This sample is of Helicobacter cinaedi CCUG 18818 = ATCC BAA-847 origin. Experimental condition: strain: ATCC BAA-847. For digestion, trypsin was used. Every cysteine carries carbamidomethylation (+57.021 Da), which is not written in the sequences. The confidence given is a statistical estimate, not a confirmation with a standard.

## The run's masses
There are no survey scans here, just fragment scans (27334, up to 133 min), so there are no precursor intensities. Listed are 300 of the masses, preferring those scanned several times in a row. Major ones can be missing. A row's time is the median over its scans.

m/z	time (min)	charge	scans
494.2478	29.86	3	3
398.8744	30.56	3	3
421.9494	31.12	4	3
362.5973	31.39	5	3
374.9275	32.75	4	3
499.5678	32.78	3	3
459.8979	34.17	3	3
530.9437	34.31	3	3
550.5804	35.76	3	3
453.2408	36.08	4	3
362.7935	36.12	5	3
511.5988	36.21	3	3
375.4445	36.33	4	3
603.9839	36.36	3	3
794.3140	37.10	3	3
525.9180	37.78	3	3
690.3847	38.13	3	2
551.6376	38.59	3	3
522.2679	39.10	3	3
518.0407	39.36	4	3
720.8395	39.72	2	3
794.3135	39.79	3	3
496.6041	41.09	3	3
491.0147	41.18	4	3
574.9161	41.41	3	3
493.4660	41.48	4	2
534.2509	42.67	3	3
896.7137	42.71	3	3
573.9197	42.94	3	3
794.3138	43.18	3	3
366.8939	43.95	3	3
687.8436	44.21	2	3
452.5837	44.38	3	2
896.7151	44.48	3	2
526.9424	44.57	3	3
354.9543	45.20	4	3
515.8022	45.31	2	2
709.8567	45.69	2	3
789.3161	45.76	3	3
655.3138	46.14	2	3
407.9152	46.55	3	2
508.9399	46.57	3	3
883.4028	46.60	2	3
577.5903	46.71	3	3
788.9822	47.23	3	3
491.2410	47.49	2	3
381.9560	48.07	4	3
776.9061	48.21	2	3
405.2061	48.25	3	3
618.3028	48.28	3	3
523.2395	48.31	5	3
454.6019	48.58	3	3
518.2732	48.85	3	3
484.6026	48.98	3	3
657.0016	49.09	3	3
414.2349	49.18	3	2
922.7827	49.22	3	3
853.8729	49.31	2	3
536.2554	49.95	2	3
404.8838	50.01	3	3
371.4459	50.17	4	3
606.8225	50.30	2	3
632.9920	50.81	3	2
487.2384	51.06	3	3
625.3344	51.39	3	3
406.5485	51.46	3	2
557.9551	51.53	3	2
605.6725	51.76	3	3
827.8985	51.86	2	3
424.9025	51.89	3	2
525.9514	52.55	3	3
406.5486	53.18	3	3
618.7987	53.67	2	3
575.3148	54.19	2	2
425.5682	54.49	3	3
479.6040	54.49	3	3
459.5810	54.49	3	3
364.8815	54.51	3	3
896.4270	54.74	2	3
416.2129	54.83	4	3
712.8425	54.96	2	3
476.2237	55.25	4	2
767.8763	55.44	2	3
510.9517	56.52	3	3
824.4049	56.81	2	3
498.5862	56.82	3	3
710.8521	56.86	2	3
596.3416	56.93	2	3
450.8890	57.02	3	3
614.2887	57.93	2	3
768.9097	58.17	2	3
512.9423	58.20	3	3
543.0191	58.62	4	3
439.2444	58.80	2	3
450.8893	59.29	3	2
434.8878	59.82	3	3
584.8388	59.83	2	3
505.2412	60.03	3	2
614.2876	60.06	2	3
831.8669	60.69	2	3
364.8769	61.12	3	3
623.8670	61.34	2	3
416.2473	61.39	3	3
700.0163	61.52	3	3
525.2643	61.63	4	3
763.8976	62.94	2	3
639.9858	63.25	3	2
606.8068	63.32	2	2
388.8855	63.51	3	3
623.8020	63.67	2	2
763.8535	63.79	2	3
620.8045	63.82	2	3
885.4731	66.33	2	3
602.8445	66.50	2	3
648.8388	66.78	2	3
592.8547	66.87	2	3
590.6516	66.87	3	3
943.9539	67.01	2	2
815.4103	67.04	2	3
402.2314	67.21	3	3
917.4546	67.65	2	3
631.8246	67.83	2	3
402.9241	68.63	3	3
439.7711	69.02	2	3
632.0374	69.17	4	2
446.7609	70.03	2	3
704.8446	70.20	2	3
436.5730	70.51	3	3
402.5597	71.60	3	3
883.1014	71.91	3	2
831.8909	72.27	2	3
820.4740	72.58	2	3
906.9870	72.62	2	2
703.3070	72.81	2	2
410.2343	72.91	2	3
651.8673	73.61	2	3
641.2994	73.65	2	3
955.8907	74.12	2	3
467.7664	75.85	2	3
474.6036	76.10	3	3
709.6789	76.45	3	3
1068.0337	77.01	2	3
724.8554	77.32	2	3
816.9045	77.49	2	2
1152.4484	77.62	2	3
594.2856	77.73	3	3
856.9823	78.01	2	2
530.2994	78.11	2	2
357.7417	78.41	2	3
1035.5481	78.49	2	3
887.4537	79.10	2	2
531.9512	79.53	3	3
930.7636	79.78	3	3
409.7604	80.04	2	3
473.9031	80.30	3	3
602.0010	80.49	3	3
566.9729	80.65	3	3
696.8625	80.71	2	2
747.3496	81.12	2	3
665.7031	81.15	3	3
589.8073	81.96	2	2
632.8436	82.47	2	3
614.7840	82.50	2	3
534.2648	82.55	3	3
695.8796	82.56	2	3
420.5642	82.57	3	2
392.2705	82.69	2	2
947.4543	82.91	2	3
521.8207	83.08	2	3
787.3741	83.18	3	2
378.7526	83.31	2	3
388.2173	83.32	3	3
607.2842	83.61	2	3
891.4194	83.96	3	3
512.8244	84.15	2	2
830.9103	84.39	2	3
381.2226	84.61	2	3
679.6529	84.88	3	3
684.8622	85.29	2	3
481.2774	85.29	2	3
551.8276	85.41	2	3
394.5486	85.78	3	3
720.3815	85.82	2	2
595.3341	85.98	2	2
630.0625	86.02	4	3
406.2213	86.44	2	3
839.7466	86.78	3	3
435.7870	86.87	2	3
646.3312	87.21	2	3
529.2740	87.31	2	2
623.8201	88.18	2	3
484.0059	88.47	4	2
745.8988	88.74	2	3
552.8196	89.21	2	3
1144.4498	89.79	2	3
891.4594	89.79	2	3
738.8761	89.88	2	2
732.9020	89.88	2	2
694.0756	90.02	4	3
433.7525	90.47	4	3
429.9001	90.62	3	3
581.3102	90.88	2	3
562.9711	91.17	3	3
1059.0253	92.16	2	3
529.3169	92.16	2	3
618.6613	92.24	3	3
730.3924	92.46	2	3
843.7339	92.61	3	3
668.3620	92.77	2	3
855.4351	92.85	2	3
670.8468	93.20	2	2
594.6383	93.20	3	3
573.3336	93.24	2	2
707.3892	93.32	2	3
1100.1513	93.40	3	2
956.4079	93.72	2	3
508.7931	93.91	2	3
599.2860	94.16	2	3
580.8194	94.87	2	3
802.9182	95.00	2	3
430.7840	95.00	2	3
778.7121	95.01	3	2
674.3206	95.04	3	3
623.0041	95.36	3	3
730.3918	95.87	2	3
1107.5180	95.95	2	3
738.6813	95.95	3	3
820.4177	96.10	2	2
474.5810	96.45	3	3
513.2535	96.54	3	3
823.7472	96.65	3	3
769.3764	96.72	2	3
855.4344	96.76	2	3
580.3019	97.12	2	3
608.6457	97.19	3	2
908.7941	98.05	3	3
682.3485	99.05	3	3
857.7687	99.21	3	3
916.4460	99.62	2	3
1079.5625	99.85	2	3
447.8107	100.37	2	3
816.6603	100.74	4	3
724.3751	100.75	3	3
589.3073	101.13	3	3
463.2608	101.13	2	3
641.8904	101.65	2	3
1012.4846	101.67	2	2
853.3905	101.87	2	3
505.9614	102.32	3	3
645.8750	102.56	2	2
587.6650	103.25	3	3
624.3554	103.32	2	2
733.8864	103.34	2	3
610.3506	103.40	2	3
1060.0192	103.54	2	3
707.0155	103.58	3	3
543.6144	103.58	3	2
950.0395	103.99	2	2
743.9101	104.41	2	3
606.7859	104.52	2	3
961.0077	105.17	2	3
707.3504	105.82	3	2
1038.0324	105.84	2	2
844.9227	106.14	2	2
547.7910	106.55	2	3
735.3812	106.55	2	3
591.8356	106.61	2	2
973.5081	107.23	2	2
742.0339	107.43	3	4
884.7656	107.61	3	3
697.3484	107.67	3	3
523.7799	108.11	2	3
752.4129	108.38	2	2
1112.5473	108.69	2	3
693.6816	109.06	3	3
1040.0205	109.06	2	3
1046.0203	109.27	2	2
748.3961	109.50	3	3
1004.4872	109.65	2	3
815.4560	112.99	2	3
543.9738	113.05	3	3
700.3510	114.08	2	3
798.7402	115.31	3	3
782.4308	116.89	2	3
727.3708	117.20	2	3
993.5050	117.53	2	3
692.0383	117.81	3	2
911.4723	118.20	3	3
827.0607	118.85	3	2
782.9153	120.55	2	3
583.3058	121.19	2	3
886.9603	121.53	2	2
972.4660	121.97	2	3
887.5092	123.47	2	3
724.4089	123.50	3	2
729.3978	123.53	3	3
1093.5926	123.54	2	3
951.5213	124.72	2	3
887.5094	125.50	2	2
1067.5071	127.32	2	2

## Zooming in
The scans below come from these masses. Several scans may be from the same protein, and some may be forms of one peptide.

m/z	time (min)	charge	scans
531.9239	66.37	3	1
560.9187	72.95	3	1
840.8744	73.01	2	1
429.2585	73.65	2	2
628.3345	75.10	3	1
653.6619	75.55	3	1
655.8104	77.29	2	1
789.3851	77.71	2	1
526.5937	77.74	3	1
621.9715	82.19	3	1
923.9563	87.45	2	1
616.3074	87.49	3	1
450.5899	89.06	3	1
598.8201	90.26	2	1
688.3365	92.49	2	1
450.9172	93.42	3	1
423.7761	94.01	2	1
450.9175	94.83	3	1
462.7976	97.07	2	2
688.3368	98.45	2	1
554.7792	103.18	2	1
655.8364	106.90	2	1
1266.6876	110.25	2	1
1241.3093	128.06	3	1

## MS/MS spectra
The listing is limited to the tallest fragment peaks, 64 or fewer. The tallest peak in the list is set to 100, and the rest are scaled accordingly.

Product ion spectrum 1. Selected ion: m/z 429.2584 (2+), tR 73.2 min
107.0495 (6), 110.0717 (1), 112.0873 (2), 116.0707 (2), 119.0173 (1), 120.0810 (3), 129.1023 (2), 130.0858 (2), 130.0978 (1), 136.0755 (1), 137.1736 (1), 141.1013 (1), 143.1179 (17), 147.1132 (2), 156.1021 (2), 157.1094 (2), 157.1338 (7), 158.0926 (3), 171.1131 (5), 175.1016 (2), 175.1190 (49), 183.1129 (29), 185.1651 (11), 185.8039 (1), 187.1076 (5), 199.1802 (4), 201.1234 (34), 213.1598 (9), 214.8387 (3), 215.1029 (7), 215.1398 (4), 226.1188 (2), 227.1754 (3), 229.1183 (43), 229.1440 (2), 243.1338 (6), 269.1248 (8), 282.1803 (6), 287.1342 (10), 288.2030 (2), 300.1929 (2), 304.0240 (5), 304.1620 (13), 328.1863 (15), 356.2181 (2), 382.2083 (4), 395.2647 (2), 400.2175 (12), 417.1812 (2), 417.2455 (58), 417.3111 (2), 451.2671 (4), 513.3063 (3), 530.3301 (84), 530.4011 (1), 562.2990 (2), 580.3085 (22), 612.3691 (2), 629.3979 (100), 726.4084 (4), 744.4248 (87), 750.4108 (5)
Assignment: LDVLLER 0.99
From: Iron-sulfur cluster-binding protein (HCCG_01879, A0ABN0BCP2)
Fragment assignments: R-17 immonium 112.0873; y1-18 157.1094; y1-17 158.0926; y1 175.1190; int. VL-28 185.1651; int. DV-28 187.1076; int. LL-28 199.1802; a2 201.1234; int. VL 213.1598; int. DV 215.1029; int. LE-28 215.1398; int. LL 227.1754; b2 229.1183; int. LE 243.1338; y2-17 287.1342; a3 300.1929; y2 304.1620; b3 328.1863; int. LLE 356.2181; y3-17 400.2175; y3 417.2455; y4-17 513.3063; y4 530.3301; y5-17 612.3691; y5 629.3979; y6-18 726.4084; y6 744.4248

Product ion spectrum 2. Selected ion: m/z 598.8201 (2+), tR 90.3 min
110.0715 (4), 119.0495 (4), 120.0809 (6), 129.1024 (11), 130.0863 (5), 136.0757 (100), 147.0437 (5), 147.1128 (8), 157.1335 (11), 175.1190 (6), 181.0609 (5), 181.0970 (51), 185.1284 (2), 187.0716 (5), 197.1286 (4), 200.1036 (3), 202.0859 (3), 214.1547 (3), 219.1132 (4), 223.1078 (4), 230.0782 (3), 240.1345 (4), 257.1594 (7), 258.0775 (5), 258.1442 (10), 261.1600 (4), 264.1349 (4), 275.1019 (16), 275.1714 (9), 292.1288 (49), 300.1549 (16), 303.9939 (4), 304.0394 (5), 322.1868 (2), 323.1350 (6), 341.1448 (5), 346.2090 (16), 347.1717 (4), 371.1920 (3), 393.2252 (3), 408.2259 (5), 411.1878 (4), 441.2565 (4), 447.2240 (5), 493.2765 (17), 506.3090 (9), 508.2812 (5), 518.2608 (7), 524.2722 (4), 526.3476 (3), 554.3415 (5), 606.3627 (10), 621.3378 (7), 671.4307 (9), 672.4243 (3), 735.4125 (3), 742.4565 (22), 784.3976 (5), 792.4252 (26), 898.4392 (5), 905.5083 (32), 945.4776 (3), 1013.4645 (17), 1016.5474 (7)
Assignment: YQIGEIFAQK 0.99
From: Iron-sulfur cluster-binding protein (HCCG_01879, A0ABN0BCP2)
Fragment assignments: F immonium 120.0809; y1-18 129.1024; y1-17 130.0863; Y immonium 136.0757; y1 147.1128; int. GE 187.0716; int. AQ 200.1036; int. FA 219.1132; y2-18 257.1594; y2-17 258.1442; int. IF 261.1600; a2 264.1349; b2-17 275.1019; y2 275.1714; b2 292.1288; int. IGE 300.1549; y3 346.2090; int. FAQ 347.1717; int. GEIF 447.2240; y4 493.2765; y9-18^2 508.2812; y5 606.3627; y7 792.4252; y8 905.5083; y9-17 1016.5474

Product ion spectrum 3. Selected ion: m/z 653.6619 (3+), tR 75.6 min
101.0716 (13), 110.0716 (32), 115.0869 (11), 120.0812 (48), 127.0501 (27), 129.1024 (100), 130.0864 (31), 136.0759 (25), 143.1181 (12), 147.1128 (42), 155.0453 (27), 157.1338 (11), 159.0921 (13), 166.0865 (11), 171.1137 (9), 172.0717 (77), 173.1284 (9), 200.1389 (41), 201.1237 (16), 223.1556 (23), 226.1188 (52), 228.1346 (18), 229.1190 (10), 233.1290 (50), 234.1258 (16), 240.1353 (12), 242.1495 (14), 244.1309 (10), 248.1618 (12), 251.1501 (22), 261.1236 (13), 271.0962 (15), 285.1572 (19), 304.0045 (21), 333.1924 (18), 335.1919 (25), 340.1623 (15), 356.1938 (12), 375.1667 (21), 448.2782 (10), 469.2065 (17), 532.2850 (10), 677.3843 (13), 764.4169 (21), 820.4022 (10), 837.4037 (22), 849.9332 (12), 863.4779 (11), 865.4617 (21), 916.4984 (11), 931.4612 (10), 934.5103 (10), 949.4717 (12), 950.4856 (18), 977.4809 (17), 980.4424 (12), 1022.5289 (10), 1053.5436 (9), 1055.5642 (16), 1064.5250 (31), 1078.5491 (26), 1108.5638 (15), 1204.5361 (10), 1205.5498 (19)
Assignment: none found

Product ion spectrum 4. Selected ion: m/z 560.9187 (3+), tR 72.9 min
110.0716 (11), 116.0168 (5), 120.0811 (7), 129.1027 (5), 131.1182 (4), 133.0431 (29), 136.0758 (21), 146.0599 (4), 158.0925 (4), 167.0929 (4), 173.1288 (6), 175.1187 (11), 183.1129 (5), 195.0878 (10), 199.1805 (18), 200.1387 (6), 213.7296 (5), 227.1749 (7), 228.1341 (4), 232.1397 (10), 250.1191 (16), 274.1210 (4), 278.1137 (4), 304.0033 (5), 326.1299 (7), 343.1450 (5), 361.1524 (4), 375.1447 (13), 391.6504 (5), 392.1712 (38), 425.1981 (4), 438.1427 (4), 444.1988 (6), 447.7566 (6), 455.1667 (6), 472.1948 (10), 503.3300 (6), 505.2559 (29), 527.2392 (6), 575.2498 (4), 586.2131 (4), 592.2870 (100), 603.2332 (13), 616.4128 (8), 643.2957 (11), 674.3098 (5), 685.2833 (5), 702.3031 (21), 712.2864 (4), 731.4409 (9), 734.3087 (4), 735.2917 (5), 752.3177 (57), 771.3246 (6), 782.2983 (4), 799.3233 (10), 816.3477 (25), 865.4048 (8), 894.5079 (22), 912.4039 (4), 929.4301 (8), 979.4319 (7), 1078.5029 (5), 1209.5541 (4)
Assignment: NYGHMVNLCSLCGR 0.99
From: Iron-sulfur cluster-binding protein (HCCG_01879, A0ABN0BCP2)
Fragment assignments: H immonium 110.0716; C(cam) immonium 133.0431; Y immonium 136.0758; y1-17 158.0925; int. GH-28 167.0929; y1 175.1187; int. GH 195.0878; int. NL-28 200.1387; int. NL 228.1341; y2 232.1397; a2 250.1191; int. LC 274.1210; b2 278.1137; int. GHM 326.1299; b6-17^2 343.1450; int. LCS 361.1524; y3-17 375.1447; y3 392.1712; int. GHMV 425.1981; a4 444.1988; b4-17 455.1667; b4 472.1948; y4 505.2559; b5-17 586.2131; y5 592.2870; b5 603.2332; a6 674.3098; b6-17 685.2833; b6 702.3031; y6-18 734.3087; y6-17 735.2917; y6 752.3177; b7-17 799.3233; b7 816.3477; y7 865.4048; b8-17 912.4039; b8 929.4301; y9 1078.5029; y10 1209.5541

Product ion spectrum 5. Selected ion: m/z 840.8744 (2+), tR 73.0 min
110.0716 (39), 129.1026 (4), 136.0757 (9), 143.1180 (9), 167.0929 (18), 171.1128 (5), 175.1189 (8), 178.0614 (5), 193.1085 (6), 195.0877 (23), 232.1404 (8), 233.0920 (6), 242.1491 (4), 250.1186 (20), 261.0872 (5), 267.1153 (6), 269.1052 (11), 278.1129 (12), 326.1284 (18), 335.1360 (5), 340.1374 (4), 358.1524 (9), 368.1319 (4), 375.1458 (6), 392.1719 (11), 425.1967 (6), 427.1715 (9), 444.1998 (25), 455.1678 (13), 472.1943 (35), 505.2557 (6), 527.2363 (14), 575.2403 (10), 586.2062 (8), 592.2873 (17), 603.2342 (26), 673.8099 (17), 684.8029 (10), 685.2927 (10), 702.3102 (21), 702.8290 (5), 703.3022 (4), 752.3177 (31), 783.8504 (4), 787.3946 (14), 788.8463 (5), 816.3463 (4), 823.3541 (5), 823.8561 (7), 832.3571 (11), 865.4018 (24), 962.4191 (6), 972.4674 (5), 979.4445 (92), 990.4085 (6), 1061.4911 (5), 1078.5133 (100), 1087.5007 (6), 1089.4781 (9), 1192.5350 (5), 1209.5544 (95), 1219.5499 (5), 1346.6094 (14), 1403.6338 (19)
The same neutral mass as scan 4, in a different charge state and at about the same time. Shared peaks include scan 4's y2, y3, y4, y5, y6, y7, y9 and y10.
Assignment: NYGHMVNLCSLCGR 0.99
From: Iron-sulfur cluster-binding protein (HCCG_01879, A0ABN0BCP2)
Fragment assignments: H immonium 110.0716; Y immonium 136.0757; int. GH-28 167.0929; y1 175.1189; int. GH 195.0877; y2 232.1404; a2 250.1186; b2-17 261.0872; int. HM 269.1052; b2 278.1129; int. GHM 326.1284; b3 335.1360; int. YGH 358.1524; y3-17 375.1458; y3 392.1719; int. GHMV 425.1967; a4 444.1998; b4-17 455.1678; b4 472.1943; y4 505.2557; a5 575.2403; b5-17 586.2062; y5 592.2873; b5 603.2342; y11^2 673.8099; y6 752.3177; y13^2 783.8504; b7 816.3463; prec-17^2 832.3571; y7 865.4018; y8-17 962.4191; y8 979.4445; y9-17 1061.4911; y9 1078.5133; y10-17 1192.5350; y10 1209.5544; y11 1346.6094; y12 1403.6338

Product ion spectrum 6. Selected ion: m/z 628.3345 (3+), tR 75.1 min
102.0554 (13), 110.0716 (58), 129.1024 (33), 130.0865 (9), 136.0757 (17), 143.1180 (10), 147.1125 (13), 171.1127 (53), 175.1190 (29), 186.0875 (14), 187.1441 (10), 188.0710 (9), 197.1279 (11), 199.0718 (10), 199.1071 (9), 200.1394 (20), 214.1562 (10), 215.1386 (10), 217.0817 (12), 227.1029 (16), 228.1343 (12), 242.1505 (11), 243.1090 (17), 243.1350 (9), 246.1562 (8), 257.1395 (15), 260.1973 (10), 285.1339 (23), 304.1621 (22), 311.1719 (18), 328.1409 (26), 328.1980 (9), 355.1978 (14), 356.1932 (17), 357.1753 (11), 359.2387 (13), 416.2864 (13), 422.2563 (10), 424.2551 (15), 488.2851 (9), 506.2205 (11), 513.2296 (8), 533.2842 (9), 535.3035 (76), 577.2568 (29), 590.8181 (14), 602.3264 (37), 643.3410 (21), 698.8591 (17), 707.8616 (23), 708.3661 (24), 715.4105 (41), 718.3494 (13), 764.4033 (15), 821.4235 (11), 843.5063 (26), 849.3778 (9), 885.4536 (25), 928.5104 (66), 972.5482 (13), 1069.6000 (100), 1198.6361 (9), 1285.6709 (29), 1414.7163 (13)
Assignment: LGANLESEPEKLNEIAR 0.99
From: Iron-sulfur cluster-binding protein (HCCG_01879, A0ABN0BCP2)
Fragment assignments: E immonium 102.0554; a2 143.1180; b2 171.1127; y1 175.1190; int. AN 186.0875; int. ES-18 199.0718; int. EP-28 199.1071; int. NL-28 200.1394; a3 214.1562; int. LE-28 215.1386; int. ES 217.0817; int. EP 227.1029; int. NL 228.1343; b3 242.1505; int. GAN 243.1090; int. LE 243.1350; y2 246.1562; a4 328.1980; int. PEK 355.1978; b4 356.1932; int. NLE 357.1753; y3 359.2387; y7^2 422.2563; y4 488.2851; y9^2 535.3035; y10-18^2 590.8181; y5 602.3264; y11^2 643.3410; y12-18^2 698.8591; y12^2 707.8616; y12^2 13C 708.3661; y6 715.4105; y13^2 764.4033; y14^2 821.4235; y7 843.5063; y16^2 885.4536; y8 972.5482; y9 1069.6000; y10 1198.6361; y11 1285.6709; y12 1414.7163

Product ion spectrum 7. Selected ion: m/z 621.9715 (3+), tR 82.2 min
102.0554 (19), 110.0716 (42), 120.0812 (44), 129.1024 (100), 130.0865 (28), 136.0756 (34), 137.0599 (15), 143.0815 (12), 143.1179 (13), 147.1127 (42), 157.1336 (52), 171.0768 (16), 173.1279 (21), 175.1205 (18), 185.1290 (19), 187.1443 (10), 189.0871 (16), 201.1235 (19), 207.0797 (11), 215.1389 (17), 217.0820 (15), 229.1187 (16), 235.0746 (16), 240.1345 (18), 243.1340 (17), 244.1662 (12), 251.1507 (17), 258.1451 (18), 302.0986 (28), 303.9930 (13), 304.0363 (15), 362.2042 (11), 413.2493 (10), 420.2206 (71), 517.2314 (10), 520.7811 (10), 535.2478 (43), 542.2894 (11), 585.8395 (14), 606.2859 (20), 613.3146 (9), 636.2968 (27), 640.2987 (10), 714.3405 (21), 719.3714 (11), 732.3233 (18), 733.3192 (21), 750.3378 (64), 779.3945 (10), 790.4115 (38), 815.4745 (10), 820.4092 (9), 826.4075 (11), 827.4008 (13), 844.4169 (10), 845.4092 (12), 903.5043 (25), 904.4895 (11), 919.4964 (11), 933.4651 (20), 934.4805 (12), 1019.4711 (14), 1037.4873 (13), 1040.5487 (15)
Assignment: M(ox)STTASDIHIAICGIEK isolated at M+1 0.90
From: Iron-sulfur cluster-binding protein (HCCG_01879, A0ABN0BCP2)
Fragment assignments: E immonium 102.0554; H immonium 110.0716; y1-18 129.1024; y1-17 130.0865; y1 147.1127; b2-64 171.0768; a2 207.0797; b2 235.0746; y2-18 258.1451; y9^2 520.7811; y5 606.2859; y6 719.3714; y7 790.4115; y8 903.5043; y9 1040.5487

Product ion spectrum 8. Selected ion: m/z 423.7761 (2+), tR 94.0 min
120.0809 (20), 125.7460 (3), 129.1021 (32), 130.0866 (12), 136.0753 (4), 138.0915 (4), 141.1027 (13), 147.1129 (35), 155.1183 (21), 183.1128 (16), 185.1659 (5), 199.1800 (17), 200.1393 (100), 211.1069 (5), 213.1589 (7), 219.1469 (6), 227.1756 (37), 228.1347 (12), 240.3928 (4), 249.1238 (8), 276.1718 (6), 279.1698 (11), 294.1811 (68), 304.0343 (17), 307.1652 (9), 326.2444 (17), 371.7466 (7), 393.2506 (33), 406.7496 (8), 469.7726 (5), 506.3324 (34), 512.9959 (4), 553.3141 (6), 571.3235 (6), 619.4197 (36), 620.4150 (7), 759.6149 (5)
Assignment: NIILVFK 0.99
From: Uncharacterized protein (HCBAA847_1480, A0AAI8MND1)
Fragment assignments: F immonium 120.0809; y1-18 129.1021; y1-17 130.0866; y1 147.1129; int. LV-28 185.1659; int. II-28 199.1800; a2 200.1393; b2-17 211.1069; int. LV 213.1589; int. II 227.1756; b2 228.1347; y2-18 276.1718; y2 294.1811; int. ILV 326.2444; y3 393.2506; y4 506.3324; y5 619.4197

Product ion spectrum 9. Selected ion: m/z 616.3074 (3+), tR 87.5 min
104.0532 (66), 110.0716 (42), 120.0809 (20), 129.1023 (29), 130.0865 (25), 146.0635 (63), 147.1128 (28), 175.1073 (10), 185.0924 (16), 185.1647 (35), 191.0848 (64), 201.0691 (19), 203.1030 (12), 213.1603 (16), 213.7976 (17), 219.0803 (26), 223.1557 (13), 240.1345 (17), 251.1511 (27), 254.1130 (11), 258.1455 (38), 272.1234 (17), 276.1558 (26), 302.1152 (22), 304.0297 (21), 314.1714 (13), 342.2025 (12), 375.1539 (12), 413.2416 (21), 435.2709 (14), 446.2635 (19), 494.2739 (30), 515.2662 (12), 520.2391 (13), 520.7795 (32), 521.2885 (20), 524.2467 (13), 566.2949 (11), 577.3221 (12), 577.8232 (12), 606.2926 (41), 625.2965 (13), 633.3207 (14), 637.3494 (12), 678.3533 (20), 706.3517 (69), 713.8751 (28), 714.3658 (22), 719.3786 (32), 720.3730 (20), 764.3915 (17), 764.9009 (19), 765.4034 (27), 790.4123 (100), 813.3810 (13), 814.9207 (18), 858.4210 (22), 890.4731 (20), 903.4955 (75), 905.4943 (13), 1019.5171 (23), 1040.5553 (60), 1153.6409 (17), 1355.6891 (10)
Assignment: MSTTASDIHIAICGIEK 0.99
From: Iron-sulfur cluster-binding protein (HCCG_01879, A0ABN0BCP2)
Fragment assignments: M immonium 104.0532; H immonium 110.0716; y1-18 129.1023; y1-17 130.0865; y1 147.1128; int. TT-28 175.1073; int. TT-18 185.0924; a2 191.0848; b2-18 201.0691; int. TT 203.1030; b2 219.0803; int. IH-28 223.1557; int. IH 251.1511; y2-18 258.1455; y2 276.1558; b3-18 302.1152; int. TASD 375.1539; int. IHIA 435.2709; y4 446.2635; y9^2 520.7795; y10^2 577.3221; y10^2 13C 577.8232; y5 606.2926; y12^2 678.3533; y13^2 713.8751; y6 719.3786; y14^2 764.3915; y7 790.4123; y15^2 814.9207; y8 903.4955; y9 1040.5553; y10 1153.6409; y12 1355.6891

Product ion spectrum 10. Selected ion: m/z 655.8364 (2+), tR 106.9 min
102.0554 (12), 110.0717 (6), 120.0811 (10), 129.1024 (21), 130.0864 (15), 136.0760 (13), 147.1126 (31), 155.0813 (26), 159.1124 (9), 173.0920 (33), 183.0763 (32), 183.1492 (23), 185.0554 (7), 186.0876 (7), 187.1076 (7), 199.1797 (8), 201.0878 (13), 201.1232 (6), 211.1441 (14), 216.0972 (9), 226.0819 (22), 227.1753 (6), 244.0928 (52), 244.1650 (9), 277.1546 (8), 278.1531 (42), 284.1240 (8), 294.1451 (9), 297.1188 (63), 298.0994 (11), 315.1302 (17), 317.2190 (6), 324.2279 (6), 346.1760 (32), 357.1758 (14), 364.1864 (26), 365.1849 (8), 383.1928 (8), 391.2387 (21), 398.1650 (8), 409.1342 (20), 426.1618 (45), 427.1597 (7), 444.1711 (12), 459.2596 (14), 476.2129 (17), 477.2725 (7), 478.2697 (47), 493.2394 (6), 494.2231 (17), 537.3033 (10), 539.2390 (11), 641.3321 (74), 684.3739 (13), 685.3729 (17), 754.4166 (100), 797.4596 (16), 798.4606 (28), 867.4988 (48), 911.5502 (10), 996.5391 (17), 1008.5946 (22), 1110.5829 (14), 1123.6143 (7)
Assignment: EANEIIYSLMK 0.99
From: Iron-sulfur cluster-binding protein (HCCG_01879, A0ABN0BCP2)
Fragment assignments: a1 102.0554; y1-18 129.1024; y1-17 130.0864; Y immonium 136.0760; y1 147.1126; a2 173.0920; b2-18 183.0763; int. AN 186.0876; int. II-28 199.1797; b2 201.0878; int. SL 201.1232; int. NE-28 216.0972; int. NE-18 226.0819; int. II 227.1753; int. NE 244.0928; int. IY 277.1546; y2 278.1531; b3-18 297.1188; b3-17 298.0994; b3 315.1302; int. IYS-18 346.1760; int. NEI 357.1758; int. IYS 364.1864; y3 391.2387; b4-18 426.1618; b4 444.1711; int. IIYS 477.2725; y4 478.2697; b5-18 539.2390; y5 641.3321; y6 754.4166; y7 867.4988; y8 996.5391; y9 1110.5829
Likely also present: VSDPILFGYAVK (2+, m/z 654.86): b2 187.1076; y3 317.2190; y5 537.3033; y6 684.3739; y7 797.4596

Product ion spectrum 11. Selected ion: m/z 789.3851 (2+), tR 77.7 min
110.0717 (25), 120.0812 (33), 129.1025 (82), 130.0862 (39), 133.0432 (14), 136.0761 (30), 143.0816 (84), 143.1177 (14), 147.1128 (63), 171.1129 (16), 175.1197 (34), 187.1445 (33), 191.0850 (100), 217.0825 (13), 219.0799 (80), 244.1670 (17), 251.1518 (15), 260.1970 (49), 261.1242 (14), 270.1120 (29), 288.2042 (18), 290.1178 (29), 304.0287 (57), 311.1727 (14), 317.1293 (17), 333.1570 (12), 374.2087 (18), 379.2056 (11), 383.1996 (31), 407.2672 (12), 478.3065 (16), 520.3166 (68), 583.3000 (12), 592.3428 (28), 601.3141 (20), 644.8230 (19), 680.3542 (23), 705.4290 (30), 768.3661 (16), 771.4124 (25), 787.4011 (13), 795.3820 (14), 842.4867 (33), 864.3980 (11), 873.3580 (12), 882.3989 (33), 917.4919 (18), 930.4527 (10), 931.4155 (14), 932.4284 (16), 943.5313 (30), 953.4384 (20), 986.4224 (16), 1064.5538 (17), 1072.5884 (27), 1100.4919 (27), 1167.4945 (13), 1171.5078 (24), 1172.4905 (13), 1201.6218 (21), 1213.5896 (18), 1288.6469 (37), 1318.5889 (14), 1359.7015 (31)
Assignment: SMASEETHLNAFLK 0.99
From: Iron-sulfur cluster-binding protein (HCCG_01879, A0ABN0BCP2)
Fragment assignments: H immonium 110.0717; F immonium 120.0812; y1-18 129.1025; y1-17 130.0862; y1 147.1128; a2 191.0850; int. SE 217.0825; b2 219.0799; int. HL 251.1518; y2 260.1970; b3 290.1178; int. NAF 333.1570; y3 407.2672; y4 478.3065; y5 592.3428; y10^2 601.3141; y11^2 644.8230; y12^2 680.3542; y6 705.4290; y7 842.4867; b8 873.3580; y8 943.5313; b9 986.4224; y9 1072.5884; b11 1171.5078; y10 1201.6218; y11 1288.6469; b12 1318.5889; y12 1359.7015

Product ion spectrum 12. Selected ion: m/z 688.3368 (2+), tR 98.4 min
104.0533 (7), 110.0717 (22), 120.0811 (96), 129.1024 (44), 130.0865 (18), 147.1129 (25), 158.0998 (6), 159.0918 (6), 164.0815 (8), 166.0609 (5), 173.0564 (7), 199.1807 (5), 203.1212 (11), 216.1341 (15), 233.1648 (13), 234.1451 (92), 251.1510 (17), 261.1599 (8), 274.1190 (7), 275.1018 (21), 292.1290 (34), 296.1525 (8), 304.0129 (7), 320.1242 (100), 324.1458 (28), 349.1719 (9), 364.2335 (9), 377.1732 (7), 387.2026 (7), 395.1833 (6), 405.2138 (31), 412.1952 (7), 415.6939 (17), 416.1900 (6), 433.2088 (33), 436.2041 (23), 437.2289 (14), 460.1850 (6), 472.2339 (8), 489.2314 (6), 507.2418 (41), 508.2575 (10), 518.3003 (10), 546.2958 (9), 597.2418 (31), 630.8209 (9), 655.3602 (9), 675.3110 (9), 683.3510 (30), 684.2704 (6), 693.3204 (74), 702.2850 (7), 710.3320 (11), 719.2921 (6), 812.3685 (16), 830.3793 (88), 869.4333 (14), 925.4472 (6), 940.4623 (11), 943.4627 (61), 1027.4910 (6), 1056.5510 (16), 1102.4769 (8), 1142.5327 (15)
Assignment: N(deam)GFIIHWASDSK 0.99
From: Iron-sulfur cluster-binding protein (HCCG_01879, A0ABN0BCP2)
Fragment assignments: H immonium 110.0717; F immonium 120.0811; y1-18 129.1024; y1-17 130.0865; y1 147.1129; W immonium 159.0918; b2 173.0564; y2-18 216.1341; int. FI-28 233.1648; y2 234.1451; int. IH 251.1510; int. FI 261.1599; a3 292.1290; int. HW-28 296.1525; b3 320.1242; int. HW 324.1458; y3 349.1719; int. IIH 364.2335; int. HWA 395.1833; a4 405.2138; y7^2 415.6939; b4 433.2088; y4 436.2041; int. IHW 437.2289; int. WASD 460.1850; y8^2 472.2339; y5-18 489.2314; y5 507.2418; a5 518.3003; b5 546.2958; y11^2 630.8209; a6 655.3602; y6-18 675.3110; b6 683.3510; y6 693.3204; y7-18 812.3685; y7 830.3793; b7 869.4333; y8-18 925.4472; b8 940.4623; y8 943.4627; b9 1027.4910; y9 1056.5510; b10 1142.5327

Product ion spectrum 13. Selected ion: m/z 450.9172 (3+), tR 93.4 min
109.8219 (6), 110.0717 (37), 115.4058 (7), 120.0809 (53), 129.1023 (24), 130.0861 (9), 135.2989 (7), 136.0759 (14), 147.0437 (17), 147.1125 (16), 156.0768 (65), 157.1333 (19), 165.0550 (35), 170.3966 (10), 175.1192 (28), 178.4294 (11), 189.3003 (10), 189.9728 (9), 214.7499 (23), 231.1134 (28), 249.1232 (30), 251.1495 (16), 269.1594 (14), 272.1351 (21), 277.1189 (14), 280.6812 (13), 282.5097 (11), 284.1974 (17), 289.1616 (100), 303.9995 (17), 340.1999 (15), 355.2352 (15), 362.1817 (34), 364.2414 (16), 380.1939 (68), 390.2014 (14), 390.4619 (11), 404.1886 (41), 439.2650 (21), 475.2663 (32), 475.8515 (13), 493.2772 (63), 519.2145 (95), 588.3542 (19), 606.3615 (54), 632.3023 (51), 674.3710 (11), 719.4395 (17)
Assignment: ELHIILLDN(deam)NR 0.98
From: Iron-sulfur cluster-binding protein (HCCG_01879, A0ABN0BCP2)
Fragment assignments: H immonium 110.0717; y1 175.1192; int. LH 251.1495; y2-17 272.1351; y2 289.1616; b3-18 362.1817; b3 380.1939; y3 404.1886; b4-18 475.2663; b4 493.2772; y4 519.2145; b5-18 588.3542; b5 606.3615; y5 632.3023; b6 719.4395

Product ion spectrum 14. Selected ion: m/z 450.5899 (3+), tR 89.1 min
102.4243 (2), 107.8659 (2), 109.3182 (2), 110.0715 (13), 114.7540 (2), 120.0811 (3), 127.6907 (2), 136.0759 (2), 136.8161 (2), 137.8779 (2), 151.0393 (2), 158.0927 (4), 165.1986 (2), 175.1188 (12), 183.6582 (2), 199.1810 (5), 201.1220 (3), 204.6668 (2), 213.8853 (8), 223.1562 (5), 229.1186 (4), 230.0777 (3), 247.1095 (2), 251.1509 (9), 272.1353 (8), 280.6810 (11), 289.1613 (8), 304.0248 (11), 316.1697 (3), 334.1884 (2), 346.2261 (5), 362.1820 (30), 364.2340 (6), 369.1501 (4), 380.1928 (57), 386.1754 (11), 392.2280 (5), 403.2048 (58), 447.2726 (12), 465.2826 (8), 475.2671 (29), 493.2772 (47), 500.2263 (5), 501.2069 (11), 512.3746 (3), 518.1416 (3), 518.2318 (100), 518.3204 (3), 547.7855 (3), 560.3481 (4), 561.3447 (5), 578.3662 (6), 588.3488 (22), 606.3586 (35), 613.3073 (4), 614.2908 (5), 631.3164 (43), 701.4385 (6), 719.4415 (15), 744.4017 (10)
Against scan 13, this peptide measures about 0.98 Da lighter. Recurring here: scan 13's b3, b4, b5, b6, y1 and y2. Shifted by that mass: scan 13's y3 to 403.2048, y4 to 518.2318, y5 to 631.3164.
Assignment: ELHIILLDNNR 0.99
From: Iron-sulfur cluster-binding protein (HCCG_01879, A0ABN0BCP2)
Fragment assignments: H immonium 110.0715; y1-17 158.0927; y1 175.1188; int. LD-28 201.1220; int. LH-28 223.1562; int. LD 229.1186; int. DN 230.0777; int. LH 251.1509; y2-17 272.1353; y2 289.1613; b3-18 362.1820; int. LHI 364.2340; b3 380.1928; y3-17 386.1754; y3 403.2048; a4 465.2826; b4-18 475.2671; b4 493.2772; y4-18 500.2263; y4-17 501.2069; y4 518.2318; a5 578.3662; b5-18 588.3488; b5 606.3586; y5-18 613.3073; y5-17 614.2908; y5 631.3164; b6-18 701.4385; b6 719.4415; y6 744.4017

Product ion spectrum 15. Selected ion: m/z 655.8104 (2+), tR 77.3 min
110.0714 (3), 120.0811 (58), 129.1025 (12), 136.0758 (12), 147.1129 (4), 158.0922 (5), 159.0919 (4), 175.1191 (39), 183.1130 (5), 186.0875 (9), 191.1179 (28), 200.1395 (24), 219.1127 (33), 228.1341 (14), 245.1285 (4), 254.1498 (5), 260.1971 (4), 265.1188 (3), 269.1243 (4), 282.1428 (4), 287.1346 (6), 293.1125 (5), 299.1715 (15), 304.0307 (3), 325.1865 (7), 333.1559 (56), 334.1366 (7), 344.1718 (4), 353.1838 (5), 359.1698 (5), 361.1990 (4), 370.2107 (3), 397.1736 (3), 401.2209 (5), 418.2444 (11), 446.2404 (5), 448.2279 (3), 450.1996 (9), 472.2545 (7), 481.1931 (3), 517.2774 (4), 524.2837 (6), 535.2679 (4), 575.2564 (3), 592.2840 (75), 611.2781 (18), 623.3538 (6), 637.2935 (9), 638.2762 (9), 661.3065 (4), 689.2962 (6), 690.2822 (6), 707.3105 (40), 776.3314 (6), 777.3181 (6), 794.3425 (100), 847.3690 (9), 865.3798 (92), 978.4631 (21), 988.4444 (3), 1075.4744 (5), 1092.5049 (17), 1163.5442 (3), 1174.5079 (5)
Assignment: FANLASN(deam)GSSWR 0.99
From: Iron-sulfur cluster-binding protein (HCCG_01879, A0ABN0BCP2)
Fragment assignments: F immonium 120.0811; y1-17 158.0922; W immonium 159.0919; y1 175.1191; int. AN 186.0875; a2 191.1179; int. NL-28 200.1395; b2 219.1127; int. NL 228.1341; int. ANL 299.1715; b3 333.1559; y2-17 344.1718; y2 361.1990; int. ANLA 370.2107; a4 418.2444; b4 446.2404; y3 448.2279; b5 517.2774; y4 535.2679; y5-17 575.2564; y5 592.2840; y6-18 689.2962; y6-17 690.2822; y6 707.3105; y7-18 776.3314; y7-17 777.3181; y7 794.3425; y8-18 847.3690; y8 865.3798; y9 978.4631; y10-17 1075.4744; y10 1092.5049; y11 1163.5442

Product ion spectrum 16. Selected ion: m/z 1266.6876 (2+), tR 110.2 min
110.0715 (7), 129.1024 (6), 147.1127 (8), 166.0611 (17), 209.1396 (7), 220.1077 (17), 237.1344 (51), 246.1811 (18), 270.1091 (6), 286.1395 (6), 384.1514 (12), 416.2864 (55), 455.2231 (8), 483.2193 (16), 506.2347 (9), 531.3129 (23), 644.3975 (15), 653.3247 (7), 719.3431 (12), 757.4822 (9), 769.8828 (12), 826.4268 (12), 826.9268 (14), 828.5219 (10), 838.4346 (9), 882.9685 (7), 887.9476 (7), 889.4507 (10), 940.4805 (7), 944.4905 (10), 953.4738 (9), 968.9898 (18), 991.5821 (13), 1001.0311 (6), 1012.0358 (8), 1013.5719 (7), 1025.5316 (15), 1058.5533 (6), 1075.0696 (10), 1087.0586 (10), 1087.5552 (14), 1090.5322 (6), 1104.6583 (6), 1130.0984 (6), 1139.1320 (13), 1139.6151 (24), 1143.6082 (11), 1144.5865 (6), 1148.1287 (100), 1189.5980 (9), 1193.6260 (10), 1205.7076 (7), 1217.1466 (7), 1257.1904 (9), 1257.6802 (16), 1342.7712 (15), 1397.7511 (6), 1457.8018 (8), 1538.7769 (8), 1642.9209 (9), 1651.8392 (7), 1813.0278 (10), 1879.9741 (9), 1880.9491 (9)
Assignment: unassigned

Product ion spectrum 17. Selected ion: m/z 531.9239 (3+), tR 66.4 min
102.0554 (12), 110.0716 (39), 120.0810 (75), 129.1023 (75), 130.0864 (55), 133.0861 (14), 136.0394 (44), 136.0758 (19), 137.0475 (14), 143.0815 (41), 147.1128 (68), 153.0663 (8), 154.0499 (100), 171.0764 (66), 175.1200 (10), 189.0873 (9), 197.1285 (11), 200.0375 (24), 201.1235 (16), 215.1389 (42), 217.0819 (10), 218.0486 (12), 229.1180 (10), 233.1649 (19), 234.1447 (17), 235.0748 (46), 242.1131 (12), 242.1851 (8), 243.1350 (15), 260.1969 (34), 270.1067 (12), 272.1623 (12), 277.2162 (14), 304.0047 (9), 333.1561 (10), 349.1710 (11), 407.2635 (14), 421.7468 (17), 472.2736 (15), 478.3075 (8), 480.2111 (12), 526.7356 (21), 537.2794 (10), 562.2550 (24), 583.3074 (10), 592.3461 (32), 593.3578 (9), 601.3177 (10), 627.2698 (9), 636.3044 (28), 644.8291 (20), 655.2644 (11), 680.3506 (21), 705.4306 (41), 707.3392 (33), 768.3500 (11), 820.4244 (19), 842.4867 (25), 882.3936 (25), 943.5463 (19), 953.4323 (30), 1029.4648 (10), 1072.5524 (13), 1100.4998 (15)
Against scan 11, the neutral mass is about 15.99 Da heavier. The peaks in common include scan 11's y4, y5, y6, y7, y8, y10^2, y11^2 and y12^2. Shifted by that mass: that scan's b2 to 235.0748.
Assignment: SM(ox)ASEETHLNAFLK 0.99
From: Iron-sulfur cluster-binding protein (HCCG_01879, A0ABN0BCP2)
Fragment assignments: E immonium 102.0554; H immonium 110.0716; F immonium 120.0810; y1-18 129.1023; y1-17 130.0864; y1 147.1128; b2-64 171.0764; b2 235.0748; b3-64 242.1131; y2-18 242.1851; y2 260.1969; int. NAF 333.1561; y3 407.2635; y7^2 421.7468; y8^2 472.2736; y4 478.3075; y5 592.3461; y10^2 601.3177; y11^2 644.8291; y12^2 680.3506; y6 705.4306; y7 842.4867; y8 943.5463

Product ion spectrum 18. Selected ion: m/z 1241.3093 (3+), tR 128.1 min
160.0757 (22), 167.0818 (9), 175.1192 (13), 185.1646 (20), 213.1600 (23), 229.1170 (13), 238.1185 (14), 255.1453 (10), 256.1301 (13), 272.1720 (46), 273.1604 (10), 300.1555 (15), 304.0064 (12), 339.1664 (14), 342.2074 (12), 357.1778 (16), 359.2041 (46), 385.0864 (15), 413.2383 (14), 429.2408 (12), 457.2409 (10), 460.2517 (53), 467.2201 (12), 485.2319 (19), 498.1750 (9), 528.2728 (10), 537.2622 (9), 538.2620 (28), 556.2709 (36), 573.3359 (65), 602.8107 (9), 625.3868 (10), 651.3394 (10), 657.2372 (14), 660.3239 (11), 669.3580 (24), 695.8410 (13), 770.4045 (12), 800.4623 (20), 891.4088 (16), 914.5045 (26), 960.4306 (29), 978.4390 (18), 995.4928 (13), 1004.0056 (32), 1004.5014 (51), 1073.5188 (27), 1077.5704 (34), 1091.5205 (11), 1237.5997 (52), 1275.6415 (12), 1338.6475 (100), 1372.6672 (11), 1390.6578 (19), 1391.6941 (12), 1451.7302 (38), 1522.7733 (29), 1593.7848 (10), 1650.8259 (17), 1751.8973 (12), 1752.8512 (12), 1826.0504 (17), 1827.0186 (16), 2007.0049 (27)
Assignment: IVESFEDASILDALLVPSATGAAITCYNNIITSPR 0.99
From: Iron-sulfur cluster-binding protein (HCCG_01879, A0ABN0BCP2)
Fragment assignments: y1 175.1192; a2 185.1646; b2 213.1600; int. VE 229.1170; int. PSA-18 238.1185; y2-17 255.1453; int. PSA 256.1301; y2 272.1720; int. LDA 300.1555; int. PSAT 357.1778; y3 359.2041; int. ILDA 413.2383; y4 460.2517; int. PSATGA 485.2319; y5 573.3359; y7 800.4623; b8 891.4088; y8 914.5045; b9-18 960.4306; b9 978.4390; y19-17^2 995.4928; y19^2 1004.0056; y19^2 13C 1004.5014; b10-18 1073.5188; y9 1077.5704; b10 1091.5205; y10 1237.5997; y11 1338.6475; b13-18 1372.6672; y12 1451.7302; y13 1522.7733; y15 1650.8259; y19 2007.0049

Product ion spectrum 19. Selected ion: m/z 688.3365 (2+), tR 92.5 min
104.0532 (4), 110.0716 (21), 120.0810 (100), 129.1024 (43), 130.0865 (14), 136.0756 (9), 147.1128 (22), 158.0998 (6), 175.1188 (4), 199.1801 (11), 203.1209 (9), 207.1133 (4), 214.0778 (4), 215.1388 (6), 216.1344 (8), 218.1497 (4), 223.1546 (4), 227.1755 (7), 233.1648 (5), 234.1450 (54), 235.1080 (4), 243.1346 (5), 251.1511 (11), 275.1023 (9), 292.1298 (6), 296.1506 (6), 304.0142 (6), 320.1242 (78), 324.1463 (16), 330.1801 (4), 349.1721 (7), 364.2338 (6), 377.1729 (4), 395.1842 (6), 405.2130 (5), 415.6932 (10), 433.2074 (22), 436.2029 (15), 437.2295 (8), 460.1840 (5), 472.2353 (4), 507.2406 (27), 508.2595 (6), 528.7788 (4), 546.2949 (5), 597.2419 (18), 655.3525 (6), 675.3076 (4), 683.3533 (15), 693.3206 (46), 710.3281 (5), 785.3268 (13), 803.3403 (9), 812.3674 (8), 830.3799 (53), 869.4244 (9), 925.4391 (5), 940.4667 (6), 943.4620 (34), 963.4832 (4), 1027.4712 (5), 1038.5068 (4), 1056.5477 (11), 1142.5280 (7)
Same precursor as scan 12, but 6 min earlier. Recurring here: that scan's y4, y5, y6, y7, y7^2, y8, y8^2 and y9.
Assignment: N(deam)GFIIHWASDSK 0.98
From: Iron-sulfur cluster-binding protein (HCCG_01879, A0ABN0BCP2)
Fragment assignments: H immonium 110.0716; F immonium 120.0810; y1-18 129.1024; y1-17 130.0865; y1 147.1128; int. II-28 199.1801; y2-18 216.1344; int. IH-28 223.1546; int. II 227.1755; y2 234.1450; int. IH 251.1511; a3 292.1298; int. HW-28 296.1506; b3 320.1242; int. HW 324.1463; y3 349.1721; int. IIH 364.2338; int. HWA 395.1842; a4 405.2130; y7^2 415.6932; b4 433.2074; y4 436.2029; int. IHW 437.2295; int. WASD 460.1840; y8^2 472.2353; y5 507.2406; y9^2 528.7788; b5 546.2949; a6 655.3525; y6-18 675.3076; b6 683.3533; y6 693.3206; y7-18 812.3674; y7 830.3799; b7 869.4244; b8 940.4667; y8 943.4620; y9 1056.5477; b10 1142.5280

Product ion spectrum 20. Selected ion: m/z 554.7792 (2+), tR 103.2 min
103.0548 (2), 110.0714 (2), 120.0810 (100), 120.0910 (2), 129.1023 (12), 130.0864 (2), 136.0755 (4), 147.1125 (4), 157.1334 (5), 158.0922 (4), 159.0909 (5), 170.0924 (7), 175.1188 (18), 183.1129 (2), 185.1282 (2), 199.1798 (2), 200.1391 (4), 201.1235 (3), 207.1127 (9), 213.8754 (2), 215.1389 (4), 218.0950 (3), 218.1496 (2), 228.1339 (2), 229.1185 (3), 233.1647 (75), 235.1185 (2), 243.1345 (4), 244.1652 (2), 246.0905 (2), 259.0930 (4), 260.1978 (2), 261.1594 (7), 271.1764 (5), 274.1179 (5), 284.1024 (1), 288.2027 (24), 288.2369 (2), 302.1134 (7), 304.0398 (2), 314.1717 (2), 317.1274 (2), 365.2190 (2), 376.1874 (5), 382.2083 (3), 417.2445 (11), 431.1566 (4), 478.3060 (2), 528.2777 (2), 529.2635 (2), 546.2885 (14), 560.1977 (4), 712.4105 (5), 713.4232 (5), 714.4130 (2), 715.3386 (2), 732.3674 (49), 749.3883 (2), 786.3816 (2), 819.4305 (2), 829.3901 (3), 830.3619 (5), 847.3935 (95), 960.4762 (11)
Assignment: FIDWEELR isolated at M+1 0.99
From: Iron-sulfur cluster-binding protein (HCCG_01879, A0ABN0BCP2)
Fragment assignments: F immonium 120.0810; y1-17 158.0922; W immonium 159.0909; y1 175.1188; int. ID-28 201.1235; int. EL-28 215.1389; int. ID 229.1185; a2 233.1647; int. EL 243.1345; int. EE 259.0930; b2 261.1594; y2-17 271.1764; int. DW-28 274.1179; y2 288.2027; int. DW 302.1134; b3 376.1874; y3 417.2445; int. DWE 431.1566; y4-18 528.2777; y4-17 529.2635; y4 546.2885; int. DWEE 560.1977; y5-17 715.3386; y5 732.3674; y6-18 829.3901; y6-17 830.3619; y6 847.3935; y7 960.4762

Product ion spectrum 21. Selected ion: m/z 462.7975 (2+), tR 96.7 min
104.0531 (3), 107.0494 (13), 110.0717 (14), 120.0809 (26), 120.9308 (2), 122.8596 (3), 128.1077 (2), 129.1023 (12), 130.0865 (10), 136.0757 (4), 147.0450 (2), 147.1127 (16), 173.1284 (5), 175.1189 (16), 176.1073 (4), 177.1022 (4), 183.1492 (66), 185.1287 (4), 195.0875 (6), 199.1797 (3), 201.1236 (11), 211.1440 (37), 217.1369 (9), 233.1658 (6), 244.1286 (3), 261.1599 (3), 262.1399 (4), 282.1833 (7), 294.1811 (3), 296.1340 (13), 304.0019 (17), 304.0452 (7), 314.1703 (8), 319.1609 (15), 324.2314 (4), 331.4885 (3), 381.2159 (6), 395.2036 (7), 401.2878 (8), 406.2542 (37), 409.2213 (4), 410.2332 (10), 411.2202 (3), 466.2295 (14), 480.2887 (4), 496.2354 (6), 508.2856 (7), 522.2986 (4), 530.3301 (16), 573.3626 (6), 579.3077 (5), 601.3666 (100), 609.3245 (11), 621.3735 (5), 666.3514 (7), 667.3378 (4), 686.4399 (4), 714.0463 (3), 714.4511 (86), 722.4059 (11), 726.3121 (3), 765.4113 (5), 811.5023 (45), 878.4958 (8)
Assignment: IPLAELIR 0.99
From: Iron-sulfur cluster-binding protein (HCCG_01879, A0ABN0BCP2)
Fragment assignments: y1 175.1189; a2 183.1492; int. LA 185.1287; b2 211.1440; int. PLA 282.1833; int. LAE 314.1703; b3 324.2314; y3 401.2878; y7^2 406.2542; int. PLAE 411.2202; y4 530.3301; y5 601.3666; y6 714.4511; y7 811.5023

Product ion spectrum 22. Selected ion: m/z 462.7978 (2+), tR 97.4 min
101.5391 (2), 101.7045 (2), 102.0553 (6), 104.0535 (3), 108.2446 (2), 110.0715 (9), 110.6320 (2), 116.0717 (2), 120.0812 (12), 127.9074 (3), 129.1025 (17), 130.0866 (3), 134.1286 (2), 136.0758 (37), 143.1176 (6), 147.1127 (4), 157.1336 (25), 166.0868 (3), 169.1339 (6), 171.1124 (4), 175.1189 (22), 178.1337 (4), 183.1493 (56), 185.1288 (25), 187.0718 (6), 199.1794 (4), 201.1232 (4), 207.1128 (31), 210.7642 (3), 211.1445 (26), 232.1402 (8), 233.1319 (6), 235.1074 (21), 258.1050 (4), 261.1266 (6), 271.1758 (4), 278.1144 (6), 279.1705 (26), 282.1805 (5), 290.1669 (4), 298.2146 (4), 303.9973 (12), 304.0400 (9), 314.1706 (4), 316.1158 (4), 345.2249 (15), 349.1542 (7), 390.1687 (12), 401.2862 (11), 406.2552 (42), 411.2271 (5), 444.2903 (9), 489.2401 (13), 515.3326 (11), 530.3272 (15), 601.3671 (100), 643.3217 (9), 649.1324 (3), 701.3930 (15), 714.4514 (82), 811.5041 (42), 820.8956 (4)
The same precursor as scan 21. Shared peaks include scan 21's b2, y1, y3, y4, y5, y6, y7 and y7^2.
Assignment: IPLAELIR 0.99
From: Iron-sulfur cluster-binding protein (HCCG_01879, A0ABN0BCP2)
Fragment assignments: E immonium 102.0553; int. LA-28 157.1336; y1 175.1189; a2 183.1493; int. LA 185.1288; b2 211.1445; y2-17 271.1758; int. PLA 282.1805; int. LAE 314.1706; y3 401.2862; y7^2 406.2552; int. PLAE 411.2271; y4 530.3272; y5 601.3671; y6 714.4514; y7 811.5041

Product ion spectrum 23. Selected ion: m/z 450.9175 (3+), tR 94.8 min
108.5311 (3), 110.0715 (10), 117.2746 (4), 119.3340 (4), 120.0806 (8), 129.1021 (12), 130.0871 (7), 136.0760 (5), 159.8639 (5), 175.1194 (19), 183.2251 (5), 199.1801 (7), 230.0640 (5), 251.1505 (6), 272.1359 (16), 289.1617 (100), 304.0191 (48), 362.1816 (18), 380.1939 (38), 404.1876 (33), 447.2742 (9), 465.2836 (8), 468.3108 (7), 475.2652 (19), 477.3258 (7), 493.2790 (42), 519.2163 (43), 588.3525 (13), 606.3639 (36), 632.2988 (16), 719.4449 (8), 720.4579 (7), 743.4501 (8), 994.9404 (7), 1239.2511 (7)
Same precursor as scan 13. Recurring here: scan 13's b4, b5, b6, y1, y2, y3, y4 and y5.
Assignment: ELHIILLDN(deam)NR 0.99
From: Iron-sulfur cluster-binding protein (HCCG_01879, A0ABN0BCP2)
Fragment assignments: H immonium 110.0715; y1 175.1194; int. LH 251.1505; y2-17 272.1359; y2 289.1617; b3-18 362.1816; b3 380.1939; y3 404.1876; a4 465.2836; b4-18 475.2652; b4 493.2790; y4 519.2163; b5-18 588.3525; b5 606.3639; y5 632.2988; b6 719.4449

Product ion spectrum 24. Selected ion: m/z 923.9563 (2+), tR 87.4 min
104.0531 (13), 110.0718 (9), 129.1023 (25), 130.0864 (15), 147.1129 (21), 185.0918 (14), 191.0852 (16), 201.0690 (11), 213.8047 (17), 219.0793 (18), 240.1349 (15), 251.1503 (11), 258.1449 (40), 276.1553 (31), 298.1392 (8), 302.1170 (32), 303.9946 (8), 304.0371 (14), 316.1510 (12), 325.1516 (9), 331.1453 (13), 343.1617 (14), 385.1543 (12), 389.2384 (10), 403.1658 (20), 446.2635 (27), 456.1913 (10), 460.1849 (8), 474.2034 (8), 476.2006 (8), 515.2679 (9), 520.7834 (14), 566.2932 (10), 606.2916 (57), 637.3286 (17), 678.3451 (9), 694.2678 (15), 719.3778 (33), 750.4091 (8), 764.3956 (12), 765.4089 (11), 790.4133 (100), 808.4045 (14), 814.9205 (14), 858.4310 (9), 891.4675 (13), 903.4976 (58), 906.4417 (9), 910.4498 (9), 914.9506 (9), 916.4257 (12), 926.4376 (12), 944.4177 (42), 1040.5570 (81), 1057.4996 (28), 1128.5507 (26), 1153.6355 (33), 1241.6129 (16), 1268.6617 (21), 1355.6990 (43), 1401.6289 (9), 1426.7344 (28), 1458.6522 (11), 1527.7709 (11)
Same neutral mass as scan 9, at another charge and at about the same time. The peaks in common include scan 9's y8, y9, y9^2, y10, y12, y12^2, y14^2 and y15^2.
Assignment: MSTTASDIHIAICGIEK 0.99
From: Iron-sulfur cluster-binding protein (HCCG_01879, A0ABN0BCP2)
Fragment assignments: M immonium 104.0531; H immonium 110.0718; y1-18 129.1023; y1-17 130.0864; y1 147.1129; a2 191.0852; b2-18 201.0690; b2 219.0793; int. IH 251.1503; y2-18 258.1449; y2 276.1553; int. SDI-18 298.1392; b3-18 302.1170; int. SDI 316.1510; int. ICG 331.1453; y3 389.2384; b4-18 403.1658; y4 446.2635; int. CGIE 460.1849; b5-18 474.2034; y9^2 520.7834; y5 606.2916; y12^2 678.3451; b7 694.2678; y6 719.3778; y14^2 764.3956; y7 790.4133; y15^2 814.9205; y16^2 858.4310; y8 903.4976; prec-18^2 914.9506; a9 916.4257; b9 944.4177; y9 1040.5570; b10 1057.4996; b11 1128.5507; y10 1153.6355; b12 1241.6129; y11 1268.6617; y12 1355.6990; b13 1401.6289; y13 1426.7344; b14 1458.6522; y14 1527.7709

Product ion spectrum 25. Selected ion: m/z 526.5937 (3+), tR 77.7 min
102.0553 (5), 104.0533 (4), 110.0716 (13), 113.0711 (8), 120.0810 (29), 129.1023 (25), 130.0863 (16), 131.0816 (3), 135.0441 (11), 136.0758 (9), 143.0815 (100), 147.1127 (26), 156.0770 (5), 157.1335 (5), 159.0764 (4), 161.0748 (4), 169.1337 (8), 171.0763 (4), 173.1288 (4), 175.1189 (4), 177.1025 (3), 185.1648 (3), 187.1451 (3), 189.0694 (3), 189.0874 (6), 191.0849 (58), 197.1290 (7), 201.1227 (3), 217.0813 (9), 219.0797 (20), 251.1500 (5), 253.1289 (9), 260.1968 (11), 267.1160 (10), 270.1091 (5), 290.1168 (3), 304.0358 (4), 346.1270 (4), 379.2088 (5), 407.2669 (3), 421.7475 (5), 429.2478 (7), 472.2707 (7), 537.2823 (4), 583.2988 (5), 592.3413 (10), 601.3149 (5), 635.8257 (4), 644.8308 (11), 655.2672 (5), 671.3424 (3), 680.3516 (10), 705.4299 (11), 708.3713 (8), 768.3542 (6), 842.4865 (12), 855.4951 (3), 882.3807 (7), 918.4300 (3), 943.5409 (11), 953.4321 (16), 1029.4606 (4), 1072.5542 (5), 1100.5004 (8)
The same neutral mass as scan 11, in a different charge state and at about the same time. The peaks in common include that scan's y3, y5, y6, y7, y8, y10^2, y11^2 and y12^2.
Assignment: SMASEETHLNAFLK 0.99
From: Iron-sulfur cluster-binding protein (HCCG_01879, A0ABN0BCP2)
Fragment assignments: E immonium 102.0553; M immonium 104.0533; H immonium 110.0716; F immonium 120.0810; y1-18 129.1023; y1-17 130.0863; int. AS-28 131.0816; y1 147.1127; int. AS 159.0764; int. SE-28 189.0874; a2 191.0849; int. SE 217.0813; b2 219.0797; int. HL 251.1500; y2 260.1968; b3 290.1168; int. SEE 346.1270; y3 407.2669; y7^2 421.7475; y8^2 472.2707; y5 592.3413; y10^2 601.3149; y11-18^2 635.8257; y11^2 644.8308; y12-18^2 671.3424; y12^2 680.3516; y6 705.4299; y7 842.4865; y8 943.5409

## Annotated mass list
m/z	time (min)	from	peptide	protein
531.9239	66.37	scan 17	SM(ox)ASEETHLNAFLK	Iron-sulfur cluster-binding protein (A0ABN0BCP2)
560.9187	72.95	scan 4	NYGHMVNLCSLCGR	Iron-sulfur cluster-binding protein (A0ABN0BCP2)
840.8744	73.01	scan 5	NYGHMVNLCSLCGR	Iron-sulfur cluster-binding protein (A0ABN0BCP2)
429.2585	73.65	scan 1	LDVLLER	Iron-sulfur cluster-binding protein (A0ABN0BCP2)
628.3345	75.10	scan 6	LGANLESEPEKLNEIAR	Iron-sulfur cluster-binding protein (A0ABN0BCP2)
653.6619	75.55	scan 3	no label	-
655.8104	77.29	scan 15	FANLASN(deam)GSSWR	Iron-sulfur cluster-binding protein (A0ABN0BCP2)
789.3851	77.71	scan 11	SMASEETHLNAFLK	Iron-sulfur cluster-binding protein (A0ABN0BCP2)
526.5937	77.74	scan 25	SMASEETHLNAFLK	Iron-sulfur cluster-binding protein (A0ABN0BCP2)
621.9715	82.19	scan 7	M(ox)STTASDIHIAICGIEK isolated at M+1	Iron-sulfur cluster-binding protein (A0ABN0BCP2)
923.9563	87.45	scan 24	MSTTASDIHIAICGIEK	Iron-sulfur cluster-binding protein (A0ABN0BCP2)
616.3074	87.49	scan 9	MSTTASDIHIAICGIEK	Iron-sulfur cluster-binding protein (A0ABN0BCP2)
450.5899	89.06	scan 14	ELHIILLDNNR	Iron-sulfur cluster-binding protein (A0ABN0BCP2)
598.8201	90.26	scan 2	YQIGEIFAQK	Iron-sulfur cluster-binding protein (A0ABN0BCP2)
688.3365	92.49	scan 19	N(deam)GFIIHWASDSK	Iron-sulfur cluster-binding protein (A0ABN0BCP2)
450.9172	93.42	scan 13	ELHIILLDN(deam)NR	Iron-sulfur cluster-binding protein (A0ABN0BCP2)
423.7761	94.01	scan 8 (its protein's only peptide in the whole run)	NIILVFK	Uncharacterized protein (A0AAI8MND1) (rests on one peptide)
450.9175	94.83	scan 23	ELHIILLDN(deam)NR	Iron-sulfur cluster-binding protein (A0ABN0BCP2)
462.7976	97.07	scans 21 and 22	IPLAELIR	Iron-sulfur cluster-binding protein (A0ABN0BCP2)
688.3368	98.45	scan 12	N(deam)GFIIHWASDSK	Iron-sulfur cluster-binding protein (A0ABN0BCP2)
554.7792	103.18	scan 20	FIDWEELR isolated at M+1	Iron-sulfur cluster-binding protein (A0ABN0BCP2)
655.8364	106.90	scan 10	EANEIIYSLMK	Iron-sulfur cluster-binding protein (A0ABN0BCP2)
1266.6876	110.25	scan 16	no label	-
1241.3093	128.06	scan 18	IVESFEDASILDALLVPSATGAAITCYNNIITSPR	Iron-sulfur cluster-binding protein (A0ABN0BCP2)

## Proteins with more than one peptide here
- Scans 1, 2, 4, 5, 6, 7, 9, 10, 11, 12, 13, 14, 15, 17, 18, 19, 20, 21, 22, 23, 24 and 25: 13 peptides of Iron-sulfur cluster-binding protein (HCCG_01879, A0ABN0BCP2). These scans cover residues 42-49, 63-69, 77-99, 111-124, 160-186, 224-275, 285-295, 352-365, 374-381 and 414-425 of its 477 residues.